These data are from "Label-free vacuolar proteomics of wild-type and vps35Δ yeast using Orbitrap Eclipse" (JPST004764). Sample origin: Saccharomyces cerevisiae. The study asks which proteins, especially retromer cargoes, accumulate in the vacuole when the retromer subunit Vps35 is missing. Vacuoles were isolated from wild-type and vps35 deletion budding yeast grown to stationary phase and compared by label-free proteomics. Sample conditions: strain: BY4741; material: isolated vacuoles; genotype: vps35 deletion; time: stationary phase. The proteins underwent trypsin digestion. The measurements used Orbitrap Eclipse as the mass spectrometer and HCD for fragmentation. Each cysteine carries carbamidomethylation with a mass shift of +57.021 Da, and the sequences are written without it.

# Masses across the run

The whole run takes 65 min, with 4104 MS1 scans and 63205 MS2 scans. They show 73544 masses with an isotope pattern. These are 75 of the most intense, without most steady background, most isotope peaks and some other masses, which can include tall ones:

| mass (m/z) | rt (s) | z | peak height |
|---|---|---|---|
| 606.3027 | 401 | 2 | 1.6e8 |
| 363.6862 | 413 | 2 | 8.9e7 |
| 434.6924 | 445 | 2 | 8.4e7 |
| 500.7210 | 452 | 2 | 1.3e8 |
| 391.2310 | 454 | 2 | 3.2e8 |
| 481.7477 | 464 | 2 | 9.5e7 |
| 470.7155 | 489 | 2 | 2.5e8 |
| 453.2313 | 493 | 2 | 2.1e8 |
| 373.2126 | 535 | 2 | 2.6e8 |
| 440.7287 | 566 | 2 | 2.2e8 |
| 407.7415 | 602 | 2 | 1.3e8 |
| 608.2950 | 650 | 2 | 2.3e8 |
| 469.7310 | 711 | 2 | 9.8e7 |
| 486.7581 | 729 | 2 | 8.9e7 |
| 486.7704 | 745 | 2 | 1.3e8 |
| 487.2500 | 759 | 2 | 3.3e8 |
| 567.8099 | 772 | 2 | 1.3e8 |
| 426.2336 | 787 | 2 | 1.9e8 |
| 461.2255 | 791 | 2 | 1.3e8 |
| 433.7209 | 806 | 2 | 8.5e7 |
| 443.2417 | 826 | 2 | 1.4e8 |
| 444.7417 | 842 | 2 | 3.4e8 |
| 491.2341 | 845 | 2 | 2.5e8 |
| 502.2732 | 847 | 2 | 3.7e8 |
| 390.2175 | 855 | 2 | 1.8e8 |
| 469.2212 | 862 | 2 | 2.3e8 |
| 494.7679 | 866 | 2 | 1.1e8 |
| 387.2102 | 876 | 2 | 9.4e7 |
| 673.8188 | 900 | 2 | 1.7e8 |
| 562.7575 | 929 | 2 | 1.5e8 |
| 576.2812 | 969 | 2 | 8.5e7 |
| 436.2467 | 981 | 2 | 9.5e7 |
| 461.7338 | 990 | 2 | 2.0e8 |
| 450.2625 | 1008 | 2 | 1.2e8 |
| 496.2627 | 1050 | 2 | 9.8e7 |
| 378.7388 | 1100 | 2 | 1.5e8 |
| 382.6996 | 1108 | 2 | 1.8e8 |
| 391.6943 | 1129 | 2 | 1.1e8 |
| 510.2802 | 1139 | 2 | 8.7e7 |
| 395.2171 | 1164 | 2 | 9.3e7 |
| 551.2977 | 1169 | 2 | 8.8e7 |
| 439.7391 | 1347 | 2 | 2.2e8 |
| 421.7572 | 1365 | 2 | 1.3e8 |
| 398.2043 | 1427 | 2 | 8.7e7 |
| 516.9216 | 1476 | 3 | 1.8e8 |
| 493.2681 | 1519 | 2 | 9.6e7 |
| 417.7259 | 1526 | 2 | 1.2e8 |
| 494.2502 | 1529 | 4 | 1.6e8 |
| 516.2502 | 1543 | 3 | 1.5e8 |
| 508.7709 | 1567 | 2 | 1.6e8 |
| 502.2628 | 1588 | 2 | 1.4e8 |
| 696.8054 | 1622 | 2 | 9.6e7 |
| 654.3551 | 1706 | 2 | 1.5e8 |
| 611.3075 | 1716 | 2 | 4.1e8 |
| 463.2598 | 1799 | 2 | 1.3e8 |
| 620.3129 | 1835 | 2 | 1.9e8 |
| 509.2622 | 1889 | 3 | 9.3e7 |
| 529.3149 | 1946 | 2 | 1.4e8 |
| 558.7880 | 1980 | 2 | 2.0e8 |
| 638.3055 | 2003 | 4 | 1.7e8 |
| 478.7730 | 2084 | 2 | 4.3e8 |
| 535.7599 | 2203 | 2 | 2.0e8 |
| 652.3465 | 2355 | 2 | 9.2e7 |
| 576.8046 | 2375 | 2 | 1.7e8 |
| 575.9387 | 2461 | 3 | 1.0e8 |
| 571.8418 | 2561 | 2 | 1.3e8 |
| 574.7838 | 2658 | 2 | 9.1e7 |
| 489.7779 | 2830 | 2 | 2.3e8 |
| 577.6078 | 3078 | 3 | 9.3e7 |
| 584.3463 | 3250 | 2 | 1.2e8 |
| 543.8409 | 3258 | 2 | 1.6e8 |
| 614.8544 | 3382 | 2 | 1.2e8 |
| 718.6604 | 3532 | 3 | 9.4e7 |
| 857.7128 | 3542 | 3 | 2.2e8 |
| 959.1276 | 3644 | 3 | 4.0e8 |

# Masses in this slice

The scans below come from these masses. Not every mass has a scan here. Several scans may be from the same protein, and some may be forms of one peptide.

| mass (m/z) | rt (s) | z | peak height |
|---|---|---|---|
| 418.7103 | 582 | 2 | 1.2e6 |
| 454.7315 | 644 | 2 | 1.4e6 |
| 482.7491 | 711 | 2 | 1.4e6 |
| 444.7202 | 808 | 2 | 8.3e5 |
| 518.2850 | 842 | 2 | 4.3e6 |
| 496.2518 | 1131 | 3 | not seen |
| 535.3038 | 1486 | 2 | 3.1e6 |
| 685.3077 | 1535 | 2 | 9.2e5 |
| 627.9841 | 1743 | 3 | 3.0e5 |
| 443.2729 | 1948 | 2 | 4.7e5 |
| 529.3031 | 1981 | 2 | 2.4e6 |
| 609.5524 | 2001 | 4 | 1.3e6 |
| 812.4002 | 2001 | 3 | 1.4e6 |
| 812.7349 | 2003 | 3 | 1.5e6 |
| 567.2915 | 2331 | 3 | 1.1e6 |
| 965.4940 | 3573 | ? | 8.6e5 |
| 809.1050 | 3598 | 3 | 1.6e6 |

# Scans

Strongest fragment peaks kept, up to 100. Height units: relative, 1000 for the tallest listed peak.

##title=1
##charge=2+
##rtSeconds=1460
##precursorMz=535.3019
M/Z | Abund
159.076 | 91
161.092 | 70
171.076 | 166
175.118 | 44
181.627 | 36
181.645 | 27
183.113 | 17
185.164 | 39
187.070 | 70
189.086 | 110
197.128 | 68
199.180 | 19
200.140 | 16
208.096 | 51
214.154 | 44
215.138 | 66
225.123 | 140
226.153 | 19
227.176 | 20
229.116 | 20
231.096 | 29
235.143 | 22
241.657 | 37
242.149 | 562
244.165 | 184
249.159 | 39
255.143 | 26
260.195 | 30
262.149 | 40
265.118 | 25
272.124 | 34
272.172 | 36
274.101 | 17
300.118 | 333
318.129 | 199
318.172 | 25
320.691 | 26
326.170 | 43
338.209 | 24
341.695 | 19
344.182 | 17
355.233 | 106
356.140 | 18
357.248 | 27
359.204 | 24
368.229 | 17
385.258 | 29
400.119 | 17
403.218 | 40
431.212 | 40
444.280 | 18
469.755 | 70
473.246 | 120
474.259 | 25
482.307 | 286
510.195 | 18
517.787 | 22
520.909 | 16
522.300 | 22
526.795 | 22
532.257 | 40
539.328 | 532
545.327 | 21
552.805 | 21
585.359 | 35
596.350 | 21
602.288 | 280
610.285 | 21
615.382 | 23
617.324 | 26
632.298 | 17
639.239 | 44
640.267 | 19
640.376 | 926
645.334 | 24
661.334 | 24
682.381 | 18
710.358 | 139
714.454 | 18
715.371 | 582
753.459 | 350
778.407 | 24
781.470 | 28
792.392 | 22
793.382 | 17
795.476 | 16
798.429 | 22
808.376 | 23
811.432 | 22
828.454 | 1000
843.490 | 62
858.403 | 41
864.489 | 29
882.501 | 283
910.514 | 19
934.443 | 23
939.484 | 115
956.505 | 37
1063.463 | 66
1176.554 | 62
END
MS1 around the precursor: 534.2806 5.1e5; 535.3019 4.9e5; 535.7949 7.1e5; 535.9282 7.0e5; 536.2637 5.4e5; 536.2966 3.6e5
Peak assignments:
- y1, 175.118
- a2, 214.154
- b2-NH3, 225.123
- b2, 242.149
- y2-NH3, 255.143
- y2, 272.172
- b3-NH3, 338.209
- b3, 355.233
- y3, 359.204
- y8-H2O 2+, 469.755
- y4, 473.246
- prec-NH3 2+, 526.795
- y5, 602.288
- y6, 715.371
- b7, 798.429
- y7-NH3, 811.432
- y7, 828.454
- y8-NH3, 939.484
- y8, 956.505
Proposed sequence: LQIIENSPR (99%)
From: Serine/threonine-protein kinase VPS15 (VPS15, P22219)

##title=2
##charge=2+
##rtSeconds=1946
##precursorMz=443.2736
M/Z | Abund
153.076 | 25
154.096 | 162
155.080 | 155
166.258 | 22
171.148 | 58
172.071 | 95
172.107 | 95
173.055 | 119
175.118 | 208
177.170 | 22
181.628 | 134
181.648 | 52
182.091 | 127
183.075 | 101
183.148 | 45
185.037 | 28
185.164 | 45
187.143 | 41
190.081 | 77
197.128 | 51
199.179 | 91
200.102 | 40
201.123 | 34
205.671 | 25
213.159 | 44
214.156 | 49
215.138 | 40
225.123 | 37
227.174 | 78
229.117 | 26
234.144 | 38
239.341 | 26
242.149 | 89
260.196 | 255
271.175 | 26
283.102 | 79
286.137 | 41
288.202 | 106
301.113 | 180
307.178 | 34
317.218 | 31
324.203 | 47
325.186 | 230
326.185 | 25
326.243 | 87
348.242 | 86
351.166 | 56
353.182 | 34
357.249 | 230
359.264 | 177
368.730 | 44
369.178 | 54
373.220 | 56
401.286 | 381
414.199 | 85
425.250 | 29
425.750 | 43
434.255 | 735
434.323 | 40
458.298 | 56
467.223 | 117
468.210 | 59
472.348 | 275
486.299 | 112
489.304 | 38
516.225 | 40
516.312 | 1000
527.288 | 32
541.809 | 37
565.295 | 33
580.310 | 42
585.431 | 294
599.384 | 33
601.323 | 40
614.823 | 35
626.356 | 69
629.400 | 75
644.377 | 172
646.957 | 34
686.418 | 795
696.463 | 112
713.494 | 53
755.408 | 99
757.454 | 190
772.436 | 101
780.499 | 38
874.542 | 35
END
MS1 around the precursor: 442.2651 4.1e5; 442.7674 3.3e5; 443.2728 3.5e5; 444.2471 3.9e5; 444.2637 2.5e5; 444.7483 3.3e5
Peak assignments:
- b2, 173.055
- y2, 260.196
- b3-H2O, 283.102
- b3, 301.113
- int IIV, 326.243
- y6 2+, 357.249
- y3, 359.264
- b4, 414.199
- y4, 472.348
- b5, 527.288
- y5, 585.431
- b6, 626.356
- y6-NH3, 696.463
- y6, 713.494
Proposed sequence: DGQIIVLK (99%)
From: Serine/threonine-protein kinase VPS15 (VPS15, P22219)
Likely also present: QAGIDLLR [z=2] - y1 175.118, b2 200.102, y2 288.202, y3 401.286, y4 516.312, y5 629.400, y6 686.418, y7 757.454

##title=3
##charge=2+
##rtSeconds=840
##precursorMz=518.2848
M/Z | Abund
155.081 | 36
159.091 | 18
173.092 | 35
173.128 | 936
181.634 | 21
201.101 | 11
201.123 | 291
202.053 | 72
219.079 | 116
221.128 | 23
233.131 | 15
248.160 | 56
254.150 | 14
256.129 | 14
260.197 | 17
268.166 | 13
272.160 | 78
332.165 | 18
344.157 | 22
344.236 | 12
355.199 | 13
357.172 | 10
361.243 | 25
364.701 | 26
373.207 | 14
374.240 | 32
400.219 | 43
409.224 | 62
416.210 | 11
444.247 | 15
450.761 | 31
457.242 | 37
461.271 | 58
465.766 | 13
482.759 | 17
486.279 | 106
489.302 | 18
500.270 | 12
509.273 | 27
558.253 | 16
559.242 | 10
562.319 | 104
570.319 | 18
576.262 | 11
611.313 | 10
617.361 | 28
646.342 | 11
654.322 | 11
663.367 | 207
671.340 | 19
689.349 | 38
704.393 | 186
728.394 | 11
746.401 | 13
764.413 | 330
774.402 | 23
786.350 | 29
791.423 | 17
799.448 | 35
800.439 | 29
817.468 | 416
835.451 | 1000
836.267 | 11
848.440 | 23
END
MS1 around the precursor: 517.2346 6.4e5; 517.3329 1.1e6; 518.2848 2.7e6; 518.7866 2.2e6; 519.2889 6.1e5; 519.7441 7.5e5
Peak assignments:
- int AT-H2O, 155.081
- int AT, 173.092
- a2, 173.128
- b2, 201.123
- b3-H2O, 254.150
- y2, 260.197
- b3, 272.160
- b4-H2O, 355.199
- b4, 373.207
- y3, 374.240
- y8-H2O 2+, 409.224
- y4-NH3, 444.247
- y4, 461.271
- y9-H2O 2+, 465.766
- y5, 562.319
- y6-NH3, 646.342
- y6, 663.367
- y7-H2O, 746.401
- y7, 764.413
- y8, 835.451
Proposed sequence: SIATTTSNLK (99%)
From: Serine/threonine-protein kinase VPS15 (VPS15, P22219)
Likely also present: AM(+15.99)LSQQITK [z=2] - b2 219.079, y2 248.160, b3 332.165, y3 361.243, y4 489.302, y5 617.361, y6 704.393

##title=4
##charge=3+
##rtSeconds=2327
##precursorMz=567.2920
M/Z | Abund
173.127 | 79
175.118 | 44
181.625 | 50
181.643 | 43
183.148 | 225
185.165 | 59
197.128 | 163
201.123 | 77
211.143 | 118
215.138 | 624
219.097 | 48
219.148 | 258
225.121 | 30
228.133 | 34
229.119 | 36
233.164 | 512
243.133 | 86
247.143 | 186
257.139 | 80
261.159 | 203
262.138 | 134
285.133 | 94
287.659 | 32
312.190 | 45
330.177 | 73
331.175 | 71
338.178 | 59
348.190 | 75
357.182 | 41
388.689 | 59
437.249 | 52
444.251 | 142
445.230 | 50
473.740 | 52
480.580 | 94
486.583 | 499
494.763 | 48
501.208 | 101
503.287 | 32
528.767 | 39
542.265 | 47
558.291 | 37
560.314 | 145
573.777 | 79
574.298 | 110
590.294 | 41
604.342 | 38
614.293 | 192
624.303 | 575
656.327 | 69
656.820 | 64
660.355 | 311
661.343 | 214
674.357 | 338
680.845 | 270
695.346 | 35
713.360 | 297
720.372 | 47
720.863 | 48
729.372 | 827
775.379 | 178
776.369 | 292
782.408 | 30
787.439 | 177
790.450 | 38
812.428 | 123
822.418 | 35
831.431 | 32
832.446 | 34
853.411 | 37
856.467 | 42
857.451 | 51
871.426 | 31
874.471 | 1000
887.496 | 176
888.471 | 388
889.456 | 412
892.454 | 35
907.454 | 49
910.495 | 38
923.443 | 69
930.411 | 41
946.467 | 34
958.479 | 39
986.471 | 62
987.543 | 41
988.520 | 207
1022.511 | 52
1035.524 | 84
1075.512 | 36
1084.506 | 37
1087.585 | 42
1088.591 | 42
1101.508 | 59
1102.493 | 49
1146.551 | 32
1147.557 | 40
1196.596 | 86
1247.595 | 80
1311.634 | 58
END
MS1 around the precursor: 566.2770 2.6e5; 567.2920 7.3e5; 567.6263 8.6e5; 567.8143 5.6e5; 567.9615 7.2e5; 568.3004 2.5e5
Peak assignments:
- a2, 215.138
- b2-H2O, 225.121
- b2, 243.133
- y2, 262.138
- a3, 312.190
- y5 2+, 338.178
- y7 2+, 473.740
- y12 3+, 486.583
- y9 2+, 573.777
- y10 2+, 624.303
- y11 2+, 680.845
- y12-H2O 2+, 720.372
- y12-NH3 2+, 720.863
- y12 2+, 729.372
- y7, 946.467
- y8, 1075.512
- y9, 1146.551
- y9 isotope, 1147.557
- y10, 1247.595
Proposed sequence: EIPLTAEDRNWIDK (99%)
From: Serine/threonine-protein kinase VPS15 (VPS15, P22219)
Likely also present: HFSEIVVIDSHVYR [z=3] - y1 175.118, b2 285.133, y3 437.249, b4 501.208, b5 614.293, y5 661.343, b6 713.360, y6 776.369, b7 812.428, y7 889.456, y8 988.520, y9 1087.585

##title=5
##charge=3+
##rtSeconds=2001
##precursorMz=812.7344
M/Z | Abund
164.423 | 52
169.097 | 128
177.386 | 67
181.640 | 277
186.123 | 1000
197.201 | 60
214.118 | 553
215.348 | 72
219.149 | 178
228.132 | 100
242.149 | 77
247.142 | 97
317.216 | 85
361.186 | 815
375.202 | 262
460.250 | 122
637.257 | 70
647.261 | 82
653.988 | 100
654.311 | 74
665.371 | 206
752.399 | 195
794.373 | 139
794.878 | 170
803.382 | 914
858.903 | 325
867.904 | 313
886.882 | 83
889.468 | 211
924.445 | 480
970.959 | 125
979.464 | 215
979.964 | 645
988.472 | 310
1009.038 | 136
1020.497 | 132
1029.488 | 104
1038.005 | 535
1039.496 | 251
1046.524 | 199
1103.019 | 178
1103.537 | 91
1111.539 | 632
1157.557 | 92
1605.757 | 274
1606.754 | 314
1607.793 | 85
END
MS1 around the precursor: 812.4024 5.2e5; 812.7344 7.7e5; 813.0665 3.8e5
Peak assignments:
- a2, 186.123
- b2, 214.118
- int VF-CO, 219.149
- int VQ, 228.132
- int QL, 242.149
- int VF, 247.142
- y3, 317.216
- b3, 361.186
- int FVQ, 375.202
- b4, 460.250
- y6, 665.371
- y7, 752.399
- y14-H2O 2+, 794.373
- y14-H2O 2+ isotope, 794.878
- y14 2+, 803.382
- y15-H2O 2+, 858.903
- y15 2+, 867.904
- y8, 889.468
- y16 2+, 924.445
- y17-H2O 2+, 979.464
- y17-NH3 2+, 979.964
- y17 2+, 988.472
- y9, 1020.497
- y18-NH3 2+, 1029.488
- y18 2+, 1038.005
- y19-NH3 2+, 1103.019
- y19 2+, 1111.539
- y10, 1157.557
- y14, 1605.757
- y14 isotope, 1606.754
Proposed sequence: NVFVQLEPTSYHMHSPNHGLK isolated at M+1 (99%)
From: Serine/threonine-protein kinase VPS15 (VPS15, P22219)

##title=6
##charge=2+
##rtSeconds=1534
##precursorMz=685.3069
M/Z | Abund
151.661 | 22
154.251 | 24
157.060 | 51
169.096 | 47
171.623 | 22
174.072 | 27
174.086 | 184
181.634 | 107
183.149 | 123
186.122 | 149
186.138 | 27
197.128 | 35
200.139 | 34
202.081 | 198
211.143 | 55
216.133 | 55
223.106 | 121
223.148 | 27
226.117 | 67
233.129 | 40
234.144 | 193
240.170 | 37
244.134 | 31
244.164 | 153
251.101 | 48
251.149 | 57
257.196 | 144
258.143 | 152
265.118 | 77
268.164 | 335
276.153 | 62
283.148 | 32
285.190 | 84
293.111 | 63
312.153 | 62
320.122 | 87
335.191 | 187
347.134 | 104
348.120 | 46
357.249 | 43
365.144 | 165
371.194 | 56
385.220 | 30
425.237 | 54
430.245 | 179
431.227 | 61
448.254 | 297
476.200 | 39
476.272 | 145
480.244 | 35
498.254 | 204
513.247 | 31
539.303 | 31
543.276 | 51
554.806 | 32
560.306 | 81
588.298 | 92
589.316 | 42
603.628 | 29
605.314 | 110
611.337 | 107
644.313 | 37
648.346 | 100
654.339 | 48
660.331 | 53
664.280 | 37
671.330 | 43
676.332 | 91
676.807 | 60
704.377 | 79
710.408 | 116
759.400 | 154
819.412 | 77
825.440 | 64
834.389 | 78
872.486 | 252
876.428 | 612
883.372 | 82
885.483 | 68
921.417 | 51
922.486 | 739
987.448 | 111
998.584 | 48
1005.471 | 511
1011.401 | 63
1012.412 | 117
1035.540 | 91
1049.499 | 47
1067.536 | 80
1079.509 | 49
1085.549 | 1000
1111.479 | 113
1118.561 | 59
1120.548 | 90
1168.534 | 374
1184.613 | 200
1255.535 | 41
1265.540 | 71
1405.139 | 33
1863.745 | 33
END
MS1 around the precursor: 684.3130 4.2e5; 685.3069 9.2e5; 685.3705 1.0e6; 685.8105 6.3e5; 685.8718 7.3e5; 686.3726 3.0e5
Peak assignments:
- a2, 174.086
- b2, 202.081
- y2-H2O, 258.143
- y2, 276.153
- b3-H2O, 347.134
- b3-NH3, 348.120
- b3, 365.144
- y4, 476.272
- y5, 605.314
- y6, 704.377
- y7, 819.412
- y8, 876.428
- y9-H2O, 987.448
- y9, 1005.471
- y10, 1168.534
Proposed sequence: NSYEGDVESIEK (99%)
From: Serine/threonine-protein kinase VPS15 (VPS15, P22219)

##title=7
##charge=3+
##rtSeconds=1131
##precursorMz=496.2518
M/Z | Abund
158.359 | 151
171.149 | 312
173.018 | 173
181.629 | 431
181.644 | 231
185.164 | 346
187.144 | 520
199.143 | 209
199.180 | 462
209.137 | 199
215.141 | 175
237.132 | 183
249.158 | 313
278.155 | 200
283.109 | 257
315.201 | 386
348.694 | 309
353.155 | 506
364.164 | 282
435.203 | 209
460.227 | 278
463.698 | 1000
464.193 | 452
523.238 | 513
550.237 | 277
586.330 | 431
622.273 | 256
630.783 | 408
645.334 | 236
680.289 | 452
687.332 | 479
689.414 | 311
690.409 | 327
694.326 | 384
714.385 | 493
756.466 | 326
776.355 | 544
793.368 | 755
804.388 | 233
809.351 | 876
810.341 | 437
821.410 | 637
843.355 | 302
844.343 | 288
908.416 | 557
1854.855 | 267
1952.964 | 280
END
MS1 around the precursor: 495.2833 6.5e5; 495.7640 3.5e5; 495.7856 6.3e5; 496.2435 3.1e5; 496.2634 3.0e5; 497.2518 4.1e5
Peak assignments:
- a2, 199.180
- int TNH, 353.155
- y4, 460.227
- y9 2+, 523.238
- y11-NH3 2+, 622.273
- y11 2+, 630.783
- y12 2+, 687.332
- y6, 694.326
- y7, 809.351
- y8, 908.416
Proposed sequence: IITNHVDSFGNNR (99%)
From: Serine/threonine-protein kinase VPS15 (VPS15, P22219)

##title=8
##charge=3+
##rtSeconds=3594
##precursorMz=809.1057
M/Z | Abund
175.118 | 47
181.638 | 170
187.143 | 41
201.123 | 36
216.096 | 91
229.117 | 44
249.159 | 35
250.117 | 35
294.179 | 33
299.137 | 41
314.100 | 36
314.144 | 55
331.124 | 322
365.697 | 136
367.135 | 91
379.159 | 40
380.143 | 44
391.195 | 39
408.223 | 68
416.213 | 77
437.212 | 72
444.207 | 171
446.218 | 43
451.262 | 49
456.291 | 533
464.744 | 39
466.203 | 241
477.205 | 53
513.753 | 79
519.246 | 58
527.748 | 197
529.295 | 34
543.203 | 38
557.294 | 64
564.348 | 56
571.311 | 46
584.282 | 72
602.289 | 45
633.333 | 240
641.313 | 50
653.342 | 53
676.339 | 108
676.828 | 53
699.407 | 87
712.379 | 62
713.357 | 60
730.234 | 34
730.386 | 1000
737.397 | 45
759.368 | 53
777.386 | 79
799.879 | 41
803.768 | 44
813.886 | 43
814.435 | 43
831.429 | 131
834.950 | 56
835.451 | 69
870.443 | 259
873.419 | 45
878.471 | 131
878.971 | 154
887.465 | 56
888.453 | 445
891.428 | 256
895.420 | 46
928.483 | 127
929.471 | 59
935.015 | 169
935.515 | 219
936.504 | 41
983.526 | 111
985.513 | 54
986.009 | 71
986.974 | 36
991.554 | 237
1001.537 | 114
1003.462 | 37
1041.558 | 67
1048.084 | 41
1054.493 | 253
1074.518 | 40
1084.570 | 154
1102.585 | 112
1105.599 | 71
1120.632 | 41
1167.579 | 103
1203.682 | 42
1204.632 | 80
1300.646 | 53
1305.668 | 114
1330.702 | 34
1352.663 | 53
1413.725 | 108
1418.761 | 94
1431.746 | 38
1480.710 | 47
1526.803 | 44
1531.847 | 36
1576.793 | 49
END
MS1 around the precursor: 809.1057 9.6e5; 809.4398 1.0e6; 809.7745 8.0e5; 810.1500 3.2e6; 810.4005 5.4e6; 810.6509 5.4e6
Peak assignments:
- y1, 175.118
- b2, 216.096
- b3-NH3, 314.100
- b3, 331.124
- int YLN, 391.195
- a4, 416.213
- b4, 444.207
- int ILSH, 451.262
- y4, 456.291
- y8 2+, 464.744
- a5, 529.295
- b5, 557.294
- y5, 571.311
- y11 2+, 653.342
- y6, 699.407
- y7, 814.435
- y14 2+, 834.950
- y14 2+ isotope, 835.451
- y15 2+, 878.471
- y15 2+ isotope, 878.971
- y8, 928.483
- y16 2+, 935.015
- y16 2+ isotope, 935.515
- b17 2+, 985.513
- b17 2+ isotope, 986.009
- y17 2+, 991.554
- y9, 1041.558
- y18 2+, 1048.084
- y19 2+, 1105.599
- b10, 1120.632
- b11-H2O, 1203.682
- y10, 1204.632
- y11, 1305.668
- y12, 1418.761
- y13, 1531.847
Proposed sequence: TNDIILSHLITYLNDKDPALR (99%)
From: Serine/threonine-protein kinase VPS15 (VPS15, P22219)

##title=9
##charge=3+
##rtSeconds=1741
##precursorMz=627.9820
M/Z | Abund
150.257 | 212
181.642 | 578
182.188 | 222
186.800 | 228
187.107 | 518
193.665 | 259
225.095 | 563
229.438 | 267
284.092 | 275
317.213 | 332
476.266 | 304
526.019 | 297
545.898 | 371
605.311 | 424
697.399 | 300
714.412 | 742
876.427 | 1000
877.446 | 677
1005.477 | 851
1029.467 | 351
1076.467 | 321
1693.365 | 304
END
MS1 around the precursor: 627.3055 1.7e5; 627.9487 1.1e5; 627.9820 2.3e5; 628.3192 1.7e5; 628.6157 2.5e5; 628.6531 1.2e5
Against scan 6, the neutral mass is about 512.32 Da heavier. Recurring here: that scan's y4, y5, y8 and y9. Shifted by that mass: scan 6's b2 to 714.412 (b7 here).
Peak assignments:
- y4, 476.266
- y5, 605.311
- b7, 714.412
- y8, 876.427
- y9, 1005.477
Proposed sequence: KVVVSNSYEGDVESIEK (90%)
From: Serine/threonine-protein kinase VPS15 (VPS15, P22219)

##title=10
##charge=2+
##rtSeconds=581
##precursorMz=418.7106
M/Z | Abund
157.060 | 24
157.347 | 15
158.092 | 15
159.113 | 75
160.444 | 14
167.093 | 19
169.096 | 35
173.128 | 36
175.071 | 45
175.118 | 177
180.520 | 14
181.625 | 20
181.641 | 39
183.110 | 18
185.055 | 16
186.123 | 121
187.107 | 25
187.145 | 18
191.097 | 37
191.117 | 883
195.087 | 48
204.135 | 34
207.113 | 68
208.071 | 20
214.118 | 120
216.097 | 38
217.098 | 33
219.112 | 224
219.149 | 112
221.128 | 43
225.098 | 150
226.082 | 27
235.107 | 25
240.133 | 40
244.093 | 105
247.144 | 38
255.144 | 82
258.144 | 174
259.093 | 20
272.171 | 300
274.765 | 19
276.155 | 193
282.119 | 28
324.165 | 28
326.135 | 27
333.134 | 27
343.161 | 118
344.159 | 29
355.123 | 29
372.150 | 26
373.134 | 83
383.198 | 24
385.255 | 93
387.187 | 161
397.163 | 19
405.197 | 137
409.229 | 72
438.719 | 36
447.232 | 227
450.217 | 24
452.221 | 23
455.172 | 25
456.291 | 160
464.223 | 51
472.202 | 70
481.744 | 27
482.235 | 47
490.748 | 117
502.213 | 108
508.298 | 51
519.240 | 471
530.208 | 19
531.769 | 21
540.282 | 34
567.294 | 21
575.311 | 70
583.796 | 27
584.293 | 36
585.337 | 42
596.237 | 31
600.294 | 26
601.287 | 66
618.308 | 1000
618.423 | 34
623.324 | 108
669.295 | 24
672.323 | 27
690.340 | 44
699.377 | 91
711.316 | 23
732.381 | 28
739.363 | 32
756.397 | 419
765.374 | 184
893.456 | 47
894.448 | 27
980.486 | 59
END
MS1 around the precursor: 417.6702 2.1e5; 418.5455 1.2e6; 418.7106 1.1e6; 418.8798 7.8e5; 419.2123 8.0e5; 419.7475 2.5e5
Peak assignments:
- int VN-CO, 186.123
- a2, 191.117
- int VN, 214.118
- int NE-CO, 216.097
- b2, 219.112
- int FV-CO, 219.149
- int NE-H2O, 226.082
- int NE, 244.093
- int FV, 247.144
- y2-H2O, 258.144
- int EE, 259.093
- y2, 276.155
- int VNE, 343.161
- int NEE-H2O, 355.123
- int NEE, 373.134
- y3-H2O, 387.187
- y3, 405.197
- int VNEE, 472.202
- y4-NH3, 502.213
- y4, 519.240
- y5-H2O, 600.294
- y5-NH3, 601.287
- y5, 618.308
- y6, 765.374
Proposed sequence: AFVNEEK (99%)
From: Serine/threonine-protein kinase VPS15 (VPS15, P22219)
Likely also present: SSVSHGNEAIPR [z=3] - b2 175.071, y1 175.118, y2 272.171, y3 385.255, y4 456.291, y5 585.337, b7 669.295, y6 699.377, y7 756.397, y8 893.456, y9 980.486

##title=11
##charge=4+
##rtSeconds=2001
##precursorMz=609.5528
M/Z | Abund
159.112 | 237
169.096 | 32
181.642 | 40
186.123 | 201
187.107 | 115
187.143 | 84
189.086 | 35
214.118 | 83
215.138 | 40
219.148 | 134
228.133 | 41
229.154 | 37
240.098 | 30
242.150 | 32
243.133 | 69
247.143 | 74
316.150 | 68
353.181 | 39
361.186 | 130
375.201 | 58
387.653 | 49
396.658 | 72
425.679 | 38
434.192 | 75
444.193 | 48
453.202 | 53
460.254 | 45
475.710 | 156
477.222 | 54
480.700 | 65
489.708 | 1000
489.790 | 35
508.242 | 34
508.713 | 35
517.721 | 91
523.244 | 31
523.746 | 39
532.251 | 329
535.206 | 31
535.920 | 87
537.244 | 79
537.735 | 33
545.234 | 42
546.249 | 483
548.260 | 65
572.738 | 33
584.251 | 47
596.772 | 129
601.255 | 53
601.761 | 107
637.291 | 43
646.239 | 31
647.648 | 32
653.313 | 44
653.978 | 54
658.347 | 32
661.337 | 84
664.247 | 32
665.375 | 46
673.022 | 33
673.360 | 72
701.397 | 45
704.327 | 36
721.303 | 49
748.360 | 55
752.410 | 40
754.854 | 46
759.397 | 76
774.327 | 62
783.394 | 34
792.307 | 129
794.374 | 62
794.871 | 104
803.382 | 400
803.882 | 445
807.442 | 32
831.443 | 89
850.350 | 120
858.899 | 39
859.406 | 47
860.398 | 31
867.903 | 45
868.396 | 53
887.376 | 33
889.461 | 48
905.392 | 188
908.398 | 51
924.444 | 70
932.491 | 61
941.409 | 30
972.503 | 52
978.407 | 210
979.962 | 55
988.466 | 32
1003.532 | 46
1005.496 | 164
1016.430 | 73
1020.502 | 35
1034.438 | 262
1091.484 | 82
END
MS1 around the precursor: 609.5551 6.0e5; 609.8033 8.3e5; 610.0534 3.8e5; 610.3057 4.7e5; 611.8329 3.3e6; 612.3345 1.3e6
Peak assignments:
- y3 2+, 159.112
- a2, 186.123
- b2, 214.118
- b3, 361.186
- int FVQ, 375.201
- b4, 460.254
- y14 3+, 535.920
- y6, 665.375
- b6, 701.397
- y12 2+, 704.327
- y7, 752.410
- y13 2+, 754.854
- y14-H2O 2+, 794.374
- y14-NH3 2+, 794.871
- y14 2+, 803.382
- y14 2+ isotope, 803.882
- y15-H2O 2+, 858.899
- y15-H2O 2+ isotope, 859.406
- y15 2+, 867.903
- y8, 889.461
- y16 2+, 924.444
- y17-NH3 2+, 979.962
- y17 2+, 988.466
- y9, 1020.502
Proposed sequence: NVFVQLEPTSYHMHSPNHGLK (99%)
From: Serine/threonine-protein kinase VPS15 (VPS15, P22219)

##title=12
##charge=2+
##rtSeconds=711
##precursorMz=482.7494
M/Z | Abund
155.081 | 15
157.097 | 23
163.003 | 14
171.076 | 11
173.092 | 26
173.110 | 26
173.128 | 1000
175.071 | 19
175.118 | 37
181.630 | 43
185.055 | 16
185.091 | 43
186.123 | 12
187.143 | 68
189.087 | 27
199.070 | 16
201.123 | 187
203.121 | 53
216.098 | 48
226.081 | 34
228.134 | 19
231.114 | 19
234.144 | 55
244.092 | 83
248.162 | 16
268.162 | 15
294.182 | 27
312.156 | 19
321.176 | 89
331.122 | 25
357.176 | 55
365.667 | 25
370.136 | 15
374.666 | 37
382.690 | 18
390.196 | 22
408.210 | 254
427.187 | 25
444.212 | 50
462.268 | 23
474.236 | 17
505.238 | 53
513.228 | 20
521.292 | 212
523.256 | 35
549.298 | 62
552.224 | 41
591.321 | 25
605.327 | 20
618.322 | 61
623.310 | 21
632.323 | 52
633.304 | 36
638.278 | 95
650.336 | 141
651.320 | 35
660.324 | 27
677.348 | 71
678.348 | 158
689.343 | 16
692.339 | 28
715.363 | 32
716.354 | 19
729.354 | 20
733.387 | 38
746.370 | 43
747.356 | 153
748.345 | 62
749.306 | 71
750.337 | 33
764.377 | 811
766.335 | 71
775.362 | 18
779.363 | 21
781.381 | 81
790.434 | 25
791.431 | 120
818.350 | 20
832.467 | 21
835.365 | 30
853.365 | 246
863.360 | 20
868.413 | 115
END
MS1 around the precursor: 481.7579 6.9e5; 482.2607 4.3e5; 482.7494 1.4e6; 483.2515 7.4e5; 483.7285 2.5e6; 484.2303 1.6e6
Peak assignments:
- a2, 173.128
- int SS, 175.071
- b2, 201.123
- int NE-CO, 216.098
- int NE-H2O, 226.081
- int LN, 228.134
- y2, 234.144
- int NE, 244.092
- y3, 321.176
- int LNE, 357.176
- y7 2+, 382.690
- y4-H2O, 390.196
- y4, 408.210
- b4, 444.212
- prec-NH3 2+, 474.236
- y5, 521.292
- y6-H2O, 632.323
- y6-NH3, 633.304
- y6, 650.336
- y7-H2O, 746.370
- y7-NH3, 747.356
- y7, 764.377
Proposed sequence: SLNELSSSK (99%)
From: Serine/threonine-protein kinase VPS15 (VPS15, P22219)

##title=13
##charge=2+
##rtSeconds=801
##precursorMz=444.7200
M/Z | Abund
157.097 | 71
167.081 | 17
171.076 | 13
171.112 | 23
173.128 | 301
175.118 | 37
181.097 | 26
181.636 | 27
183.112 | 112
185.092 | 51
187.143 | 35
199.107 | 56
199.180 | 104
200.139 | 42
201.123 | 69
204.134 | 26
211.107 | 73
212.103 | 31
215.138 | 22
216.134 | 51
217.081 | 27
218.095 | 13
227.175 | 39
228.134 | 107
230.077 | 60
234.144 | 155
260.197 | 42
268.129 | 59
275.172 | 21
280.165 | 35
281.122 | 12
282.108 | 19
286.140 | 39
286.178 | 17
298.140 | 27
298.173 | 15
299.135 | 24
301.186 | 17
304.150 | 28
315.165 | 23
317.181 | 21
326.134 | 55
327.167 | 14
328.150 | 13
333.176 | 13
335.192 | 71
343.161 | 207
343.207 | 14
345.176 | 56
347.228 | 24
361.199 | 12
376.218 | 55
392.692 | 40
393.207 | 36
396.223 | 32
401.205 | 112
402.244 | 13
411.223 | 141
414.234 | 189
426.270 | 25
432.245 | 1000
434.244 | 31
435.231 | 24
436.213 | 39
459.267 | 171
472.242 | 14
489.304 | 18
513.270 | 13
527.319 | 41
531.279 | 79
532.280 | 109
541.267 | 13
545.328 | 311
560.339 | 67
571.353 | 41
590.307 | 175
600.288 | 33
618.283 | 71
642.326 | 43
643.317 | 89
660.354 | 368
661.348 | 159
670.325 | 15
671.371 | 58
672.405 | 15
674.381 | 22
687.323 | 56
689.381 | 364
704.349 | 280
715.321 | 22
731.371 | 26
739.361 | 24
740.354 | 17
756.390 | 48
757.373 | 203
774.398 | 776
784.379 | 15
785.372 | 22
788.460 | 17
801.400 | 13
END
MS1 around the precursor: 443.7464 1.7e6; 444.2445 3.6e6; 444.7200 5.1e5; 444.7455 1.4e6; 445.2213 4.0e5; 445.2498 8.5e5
Peak assignments:
- a2, 157.097
- b2-H2O, 167.081
- y1, 175.118
- b2, 185.092
- b3-H2O, 281.122
- b3-NH3, 282.108
- b3, 299.135
- y7-NH3 2+, 392.692
- y7 2+, 401.205
- y3, 402.244
- y4, 459.267
- y5, 590.307
- y6-NH3, 687.323
- y6, 704.349
- y7-NH3, 784.379
- y7, 801.400
Proposed sequence: SPNMGNLR (90%)
From: Serine/threonine-protein kinase VPS15 (VPS15, P22219)
Likely also present: TVEALTGAK [z=2] - b2 201.123, y3 275.172, y4 376.218, y5 489.304, y6 560.339, y7 689.381

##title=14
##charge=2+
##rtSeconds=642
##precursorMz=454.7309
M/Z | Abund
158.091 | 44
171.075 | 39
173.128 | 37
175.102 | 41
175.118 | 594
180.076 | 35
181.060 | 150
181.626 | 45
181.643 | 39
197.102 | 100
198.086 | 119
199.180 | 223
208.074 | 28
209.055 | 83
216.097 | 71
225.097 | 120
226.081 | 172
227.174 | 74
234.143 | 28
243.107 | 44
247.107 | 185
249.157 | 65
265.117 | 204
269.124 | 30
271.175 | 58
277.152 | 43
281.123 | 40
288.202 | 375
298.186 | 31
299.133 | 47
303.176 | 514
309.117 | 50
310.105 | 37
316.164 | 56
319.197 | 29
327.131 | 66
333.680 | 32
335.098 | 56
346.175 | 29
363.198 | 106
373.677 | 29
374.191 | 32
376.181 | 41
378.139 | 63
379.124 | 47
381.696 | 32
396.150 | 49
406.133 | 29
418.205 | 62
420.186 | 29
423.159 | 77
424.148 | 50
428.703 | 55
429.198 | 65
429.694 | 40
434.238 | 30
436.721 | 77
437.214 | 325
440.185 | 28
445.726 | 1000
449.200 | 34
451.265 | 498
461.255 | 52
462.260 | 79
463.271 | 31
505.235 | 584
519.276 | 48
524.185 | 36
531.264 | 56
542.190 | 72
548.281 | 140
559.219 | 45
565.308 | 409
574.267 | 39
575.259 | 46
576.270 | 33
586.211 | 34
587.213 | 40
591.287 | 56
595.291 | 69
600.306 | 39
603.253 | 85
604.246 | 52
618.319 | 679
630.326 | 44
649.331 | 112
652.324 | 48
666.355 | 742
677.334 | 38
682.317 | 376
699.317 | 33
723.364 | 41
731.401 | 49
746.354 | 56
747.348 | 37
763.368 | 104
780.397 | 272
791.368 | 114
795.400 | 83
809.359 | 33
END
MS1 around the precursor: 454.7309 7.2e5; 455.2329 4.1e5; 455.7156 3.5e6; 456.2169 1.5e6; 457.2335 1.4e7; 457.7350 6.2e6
Peak assignments:
- y1-NH3, 158.091
- y1, 175.118
- int NT-H2O, 198.086
- int NT, 216.097
- b2-H2O, 225.097
- b2-NH3, 226.081
- b2, 243.107
- int YL-CO, 249.157
- y2-NH3, 271.175
- int YL, 277.152
- y2, 288.202
- a3, 316.164
- b3-NH3, 327.131
- y5 2+, 333.680
- y6-H2O 2+, 381.696
- y3-NH3, 434.238
- b4-H2O, 440.185
- prec-H2O 2+, 445.726
- y3, 451.265
- y4-NH3, 548.281
- y4, 565.308
- b5-H2O, 603.253
- y5-NH3, 649.331
- y5, 666.355
- y6-NH3, 763.368
- y6, 780.397
Proposed sequence: QNTNYLR (99%)
From: Serine/threonine-protein kinase VPS15 (VPS15, P22219)

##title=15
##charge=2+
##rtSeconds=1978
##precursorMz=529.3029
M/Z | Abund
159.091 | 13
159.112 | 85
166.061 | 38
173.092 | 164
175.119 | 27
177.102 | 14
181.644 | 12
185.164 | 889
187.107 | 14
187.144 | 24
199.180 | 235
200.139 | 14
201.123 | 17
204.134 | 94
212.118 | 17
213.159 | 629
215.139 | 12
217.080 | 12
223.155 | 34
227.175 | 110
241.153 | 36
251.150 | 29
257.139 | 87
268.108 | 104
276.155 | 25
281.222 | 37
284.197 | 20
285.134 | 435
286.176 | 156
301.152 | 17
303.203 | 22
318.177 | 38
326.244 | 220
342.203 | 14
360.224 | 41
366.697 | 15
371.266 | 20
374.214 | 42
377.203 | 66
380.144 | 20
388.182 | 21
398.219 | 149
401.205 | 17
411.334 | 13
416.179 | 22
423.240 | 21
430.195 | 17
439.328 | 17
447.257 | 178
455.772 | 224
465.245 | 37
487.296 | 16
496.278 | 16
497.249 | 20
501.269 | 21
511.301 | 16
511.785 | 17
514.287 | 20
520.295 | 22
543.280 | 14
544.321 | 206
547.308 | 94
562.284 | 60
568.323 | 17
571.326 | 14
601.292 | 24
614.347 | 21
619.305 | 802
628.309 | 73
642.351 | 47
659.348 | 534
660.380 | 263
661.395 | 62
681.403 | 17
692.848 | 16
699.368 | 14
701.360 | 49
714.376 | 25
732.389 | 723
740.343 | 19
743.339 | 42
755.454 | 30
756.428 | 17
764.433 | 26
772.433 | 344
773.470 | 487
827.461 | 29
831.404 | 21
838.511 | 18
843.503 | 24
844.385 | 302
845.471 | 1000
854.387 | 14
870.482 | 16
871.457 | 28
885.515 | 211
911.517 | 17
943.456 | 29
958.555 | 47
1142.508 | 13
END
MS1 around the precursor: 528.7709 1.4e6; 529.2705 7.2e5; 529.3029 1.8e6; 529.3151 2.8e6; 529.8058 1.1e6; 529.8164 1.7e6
Peak assignments:
- a2, 257.139
- y2, 276.155
- int IIG, 284.197
- b2, 285.134
- y3, 377.203
- b3, 398.219
- int GLTE, 401.205
- y8-NH3 2+, 447.257
- y8 2+, 455.772
- b4, 511.301
- prec-H2O 2+, 520.295
- y5, 547.308
- b5, 568.323
- b6, 681.403
- y7, 773.470
Proposed sequence: FHIIGLTEK (99%)
From: Serine/threonine-protein kinase VPS15 (VPS15, P22219)
Likely also present: VIILGDSGVGK [z=2] - y2 204.134, b2 213.159, y3 303.203, b3 326.244, y4 360.224, b4 439.328, y6 562.284, y7 619.305, y8 732.389, y9 845.471, b10 911.517, y10 958.555

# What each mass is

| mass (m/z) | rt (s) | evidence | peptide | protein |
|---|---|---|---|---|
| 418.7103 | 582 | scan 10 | AFVNEEK | VPS15 |
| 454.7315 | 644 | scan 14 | QNTNYLR | VPS15 |
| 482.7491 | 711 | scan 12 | SLNELSSSK | VPS15 |
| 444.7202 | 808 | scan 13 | SPNMGNLR | VPS15 |
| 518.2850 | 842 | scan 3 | SIATTTSNLK | VPS15 |
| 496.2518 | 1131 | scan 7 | IITNHVDSFGNNR | VPS15 |
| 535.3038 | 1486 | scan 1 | LQIIENSPR | VPS15 |
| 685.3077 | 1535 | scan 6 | NSYEGDVESIEK | VPS15 |
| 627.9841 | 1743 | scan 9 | KVVVSNSYEGDVESIEK | VPS15 |
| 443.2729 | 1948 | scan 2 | DGQIIVLK | VPS15 |
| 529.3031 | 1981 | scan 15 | FHIIGLTEK | VPS15 |
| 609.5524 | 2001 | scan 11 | NVFVQLEPTSYHMHSPNHGLK | VPS15 |
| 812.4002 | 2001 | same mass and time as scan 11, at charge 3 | NVFVQLEPTSYHMHSPNHGLK | VPS15 |
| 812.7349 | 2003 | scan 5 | NVFVQLEPTSYHMHSPNHGLK isolated at M+1 | VPS15 |
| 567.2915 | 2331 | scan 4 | EIPLTAEDRNWIDK | VPS15 |
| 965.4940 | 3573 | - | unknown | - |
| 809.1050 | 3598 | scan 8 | TNDIILSHLITYLNDKDPALR | VPS15 |

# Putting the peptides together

- Scans 1, 2, 3, 4, 5, 6, 7, 8, 9, 10, 11, 12, 13, 14 and 15: 14 peptides of Serine/threonine-protein kinase VPS15 (VPS15, P22219). These scans cover residues 523-529, 616-636, 789-801, 843-865, 979-1009, 1019-1035, 1061-1068, 1149-1156, 1193-1199, 1222-1230 and 1373-1381 of its 1454 residues.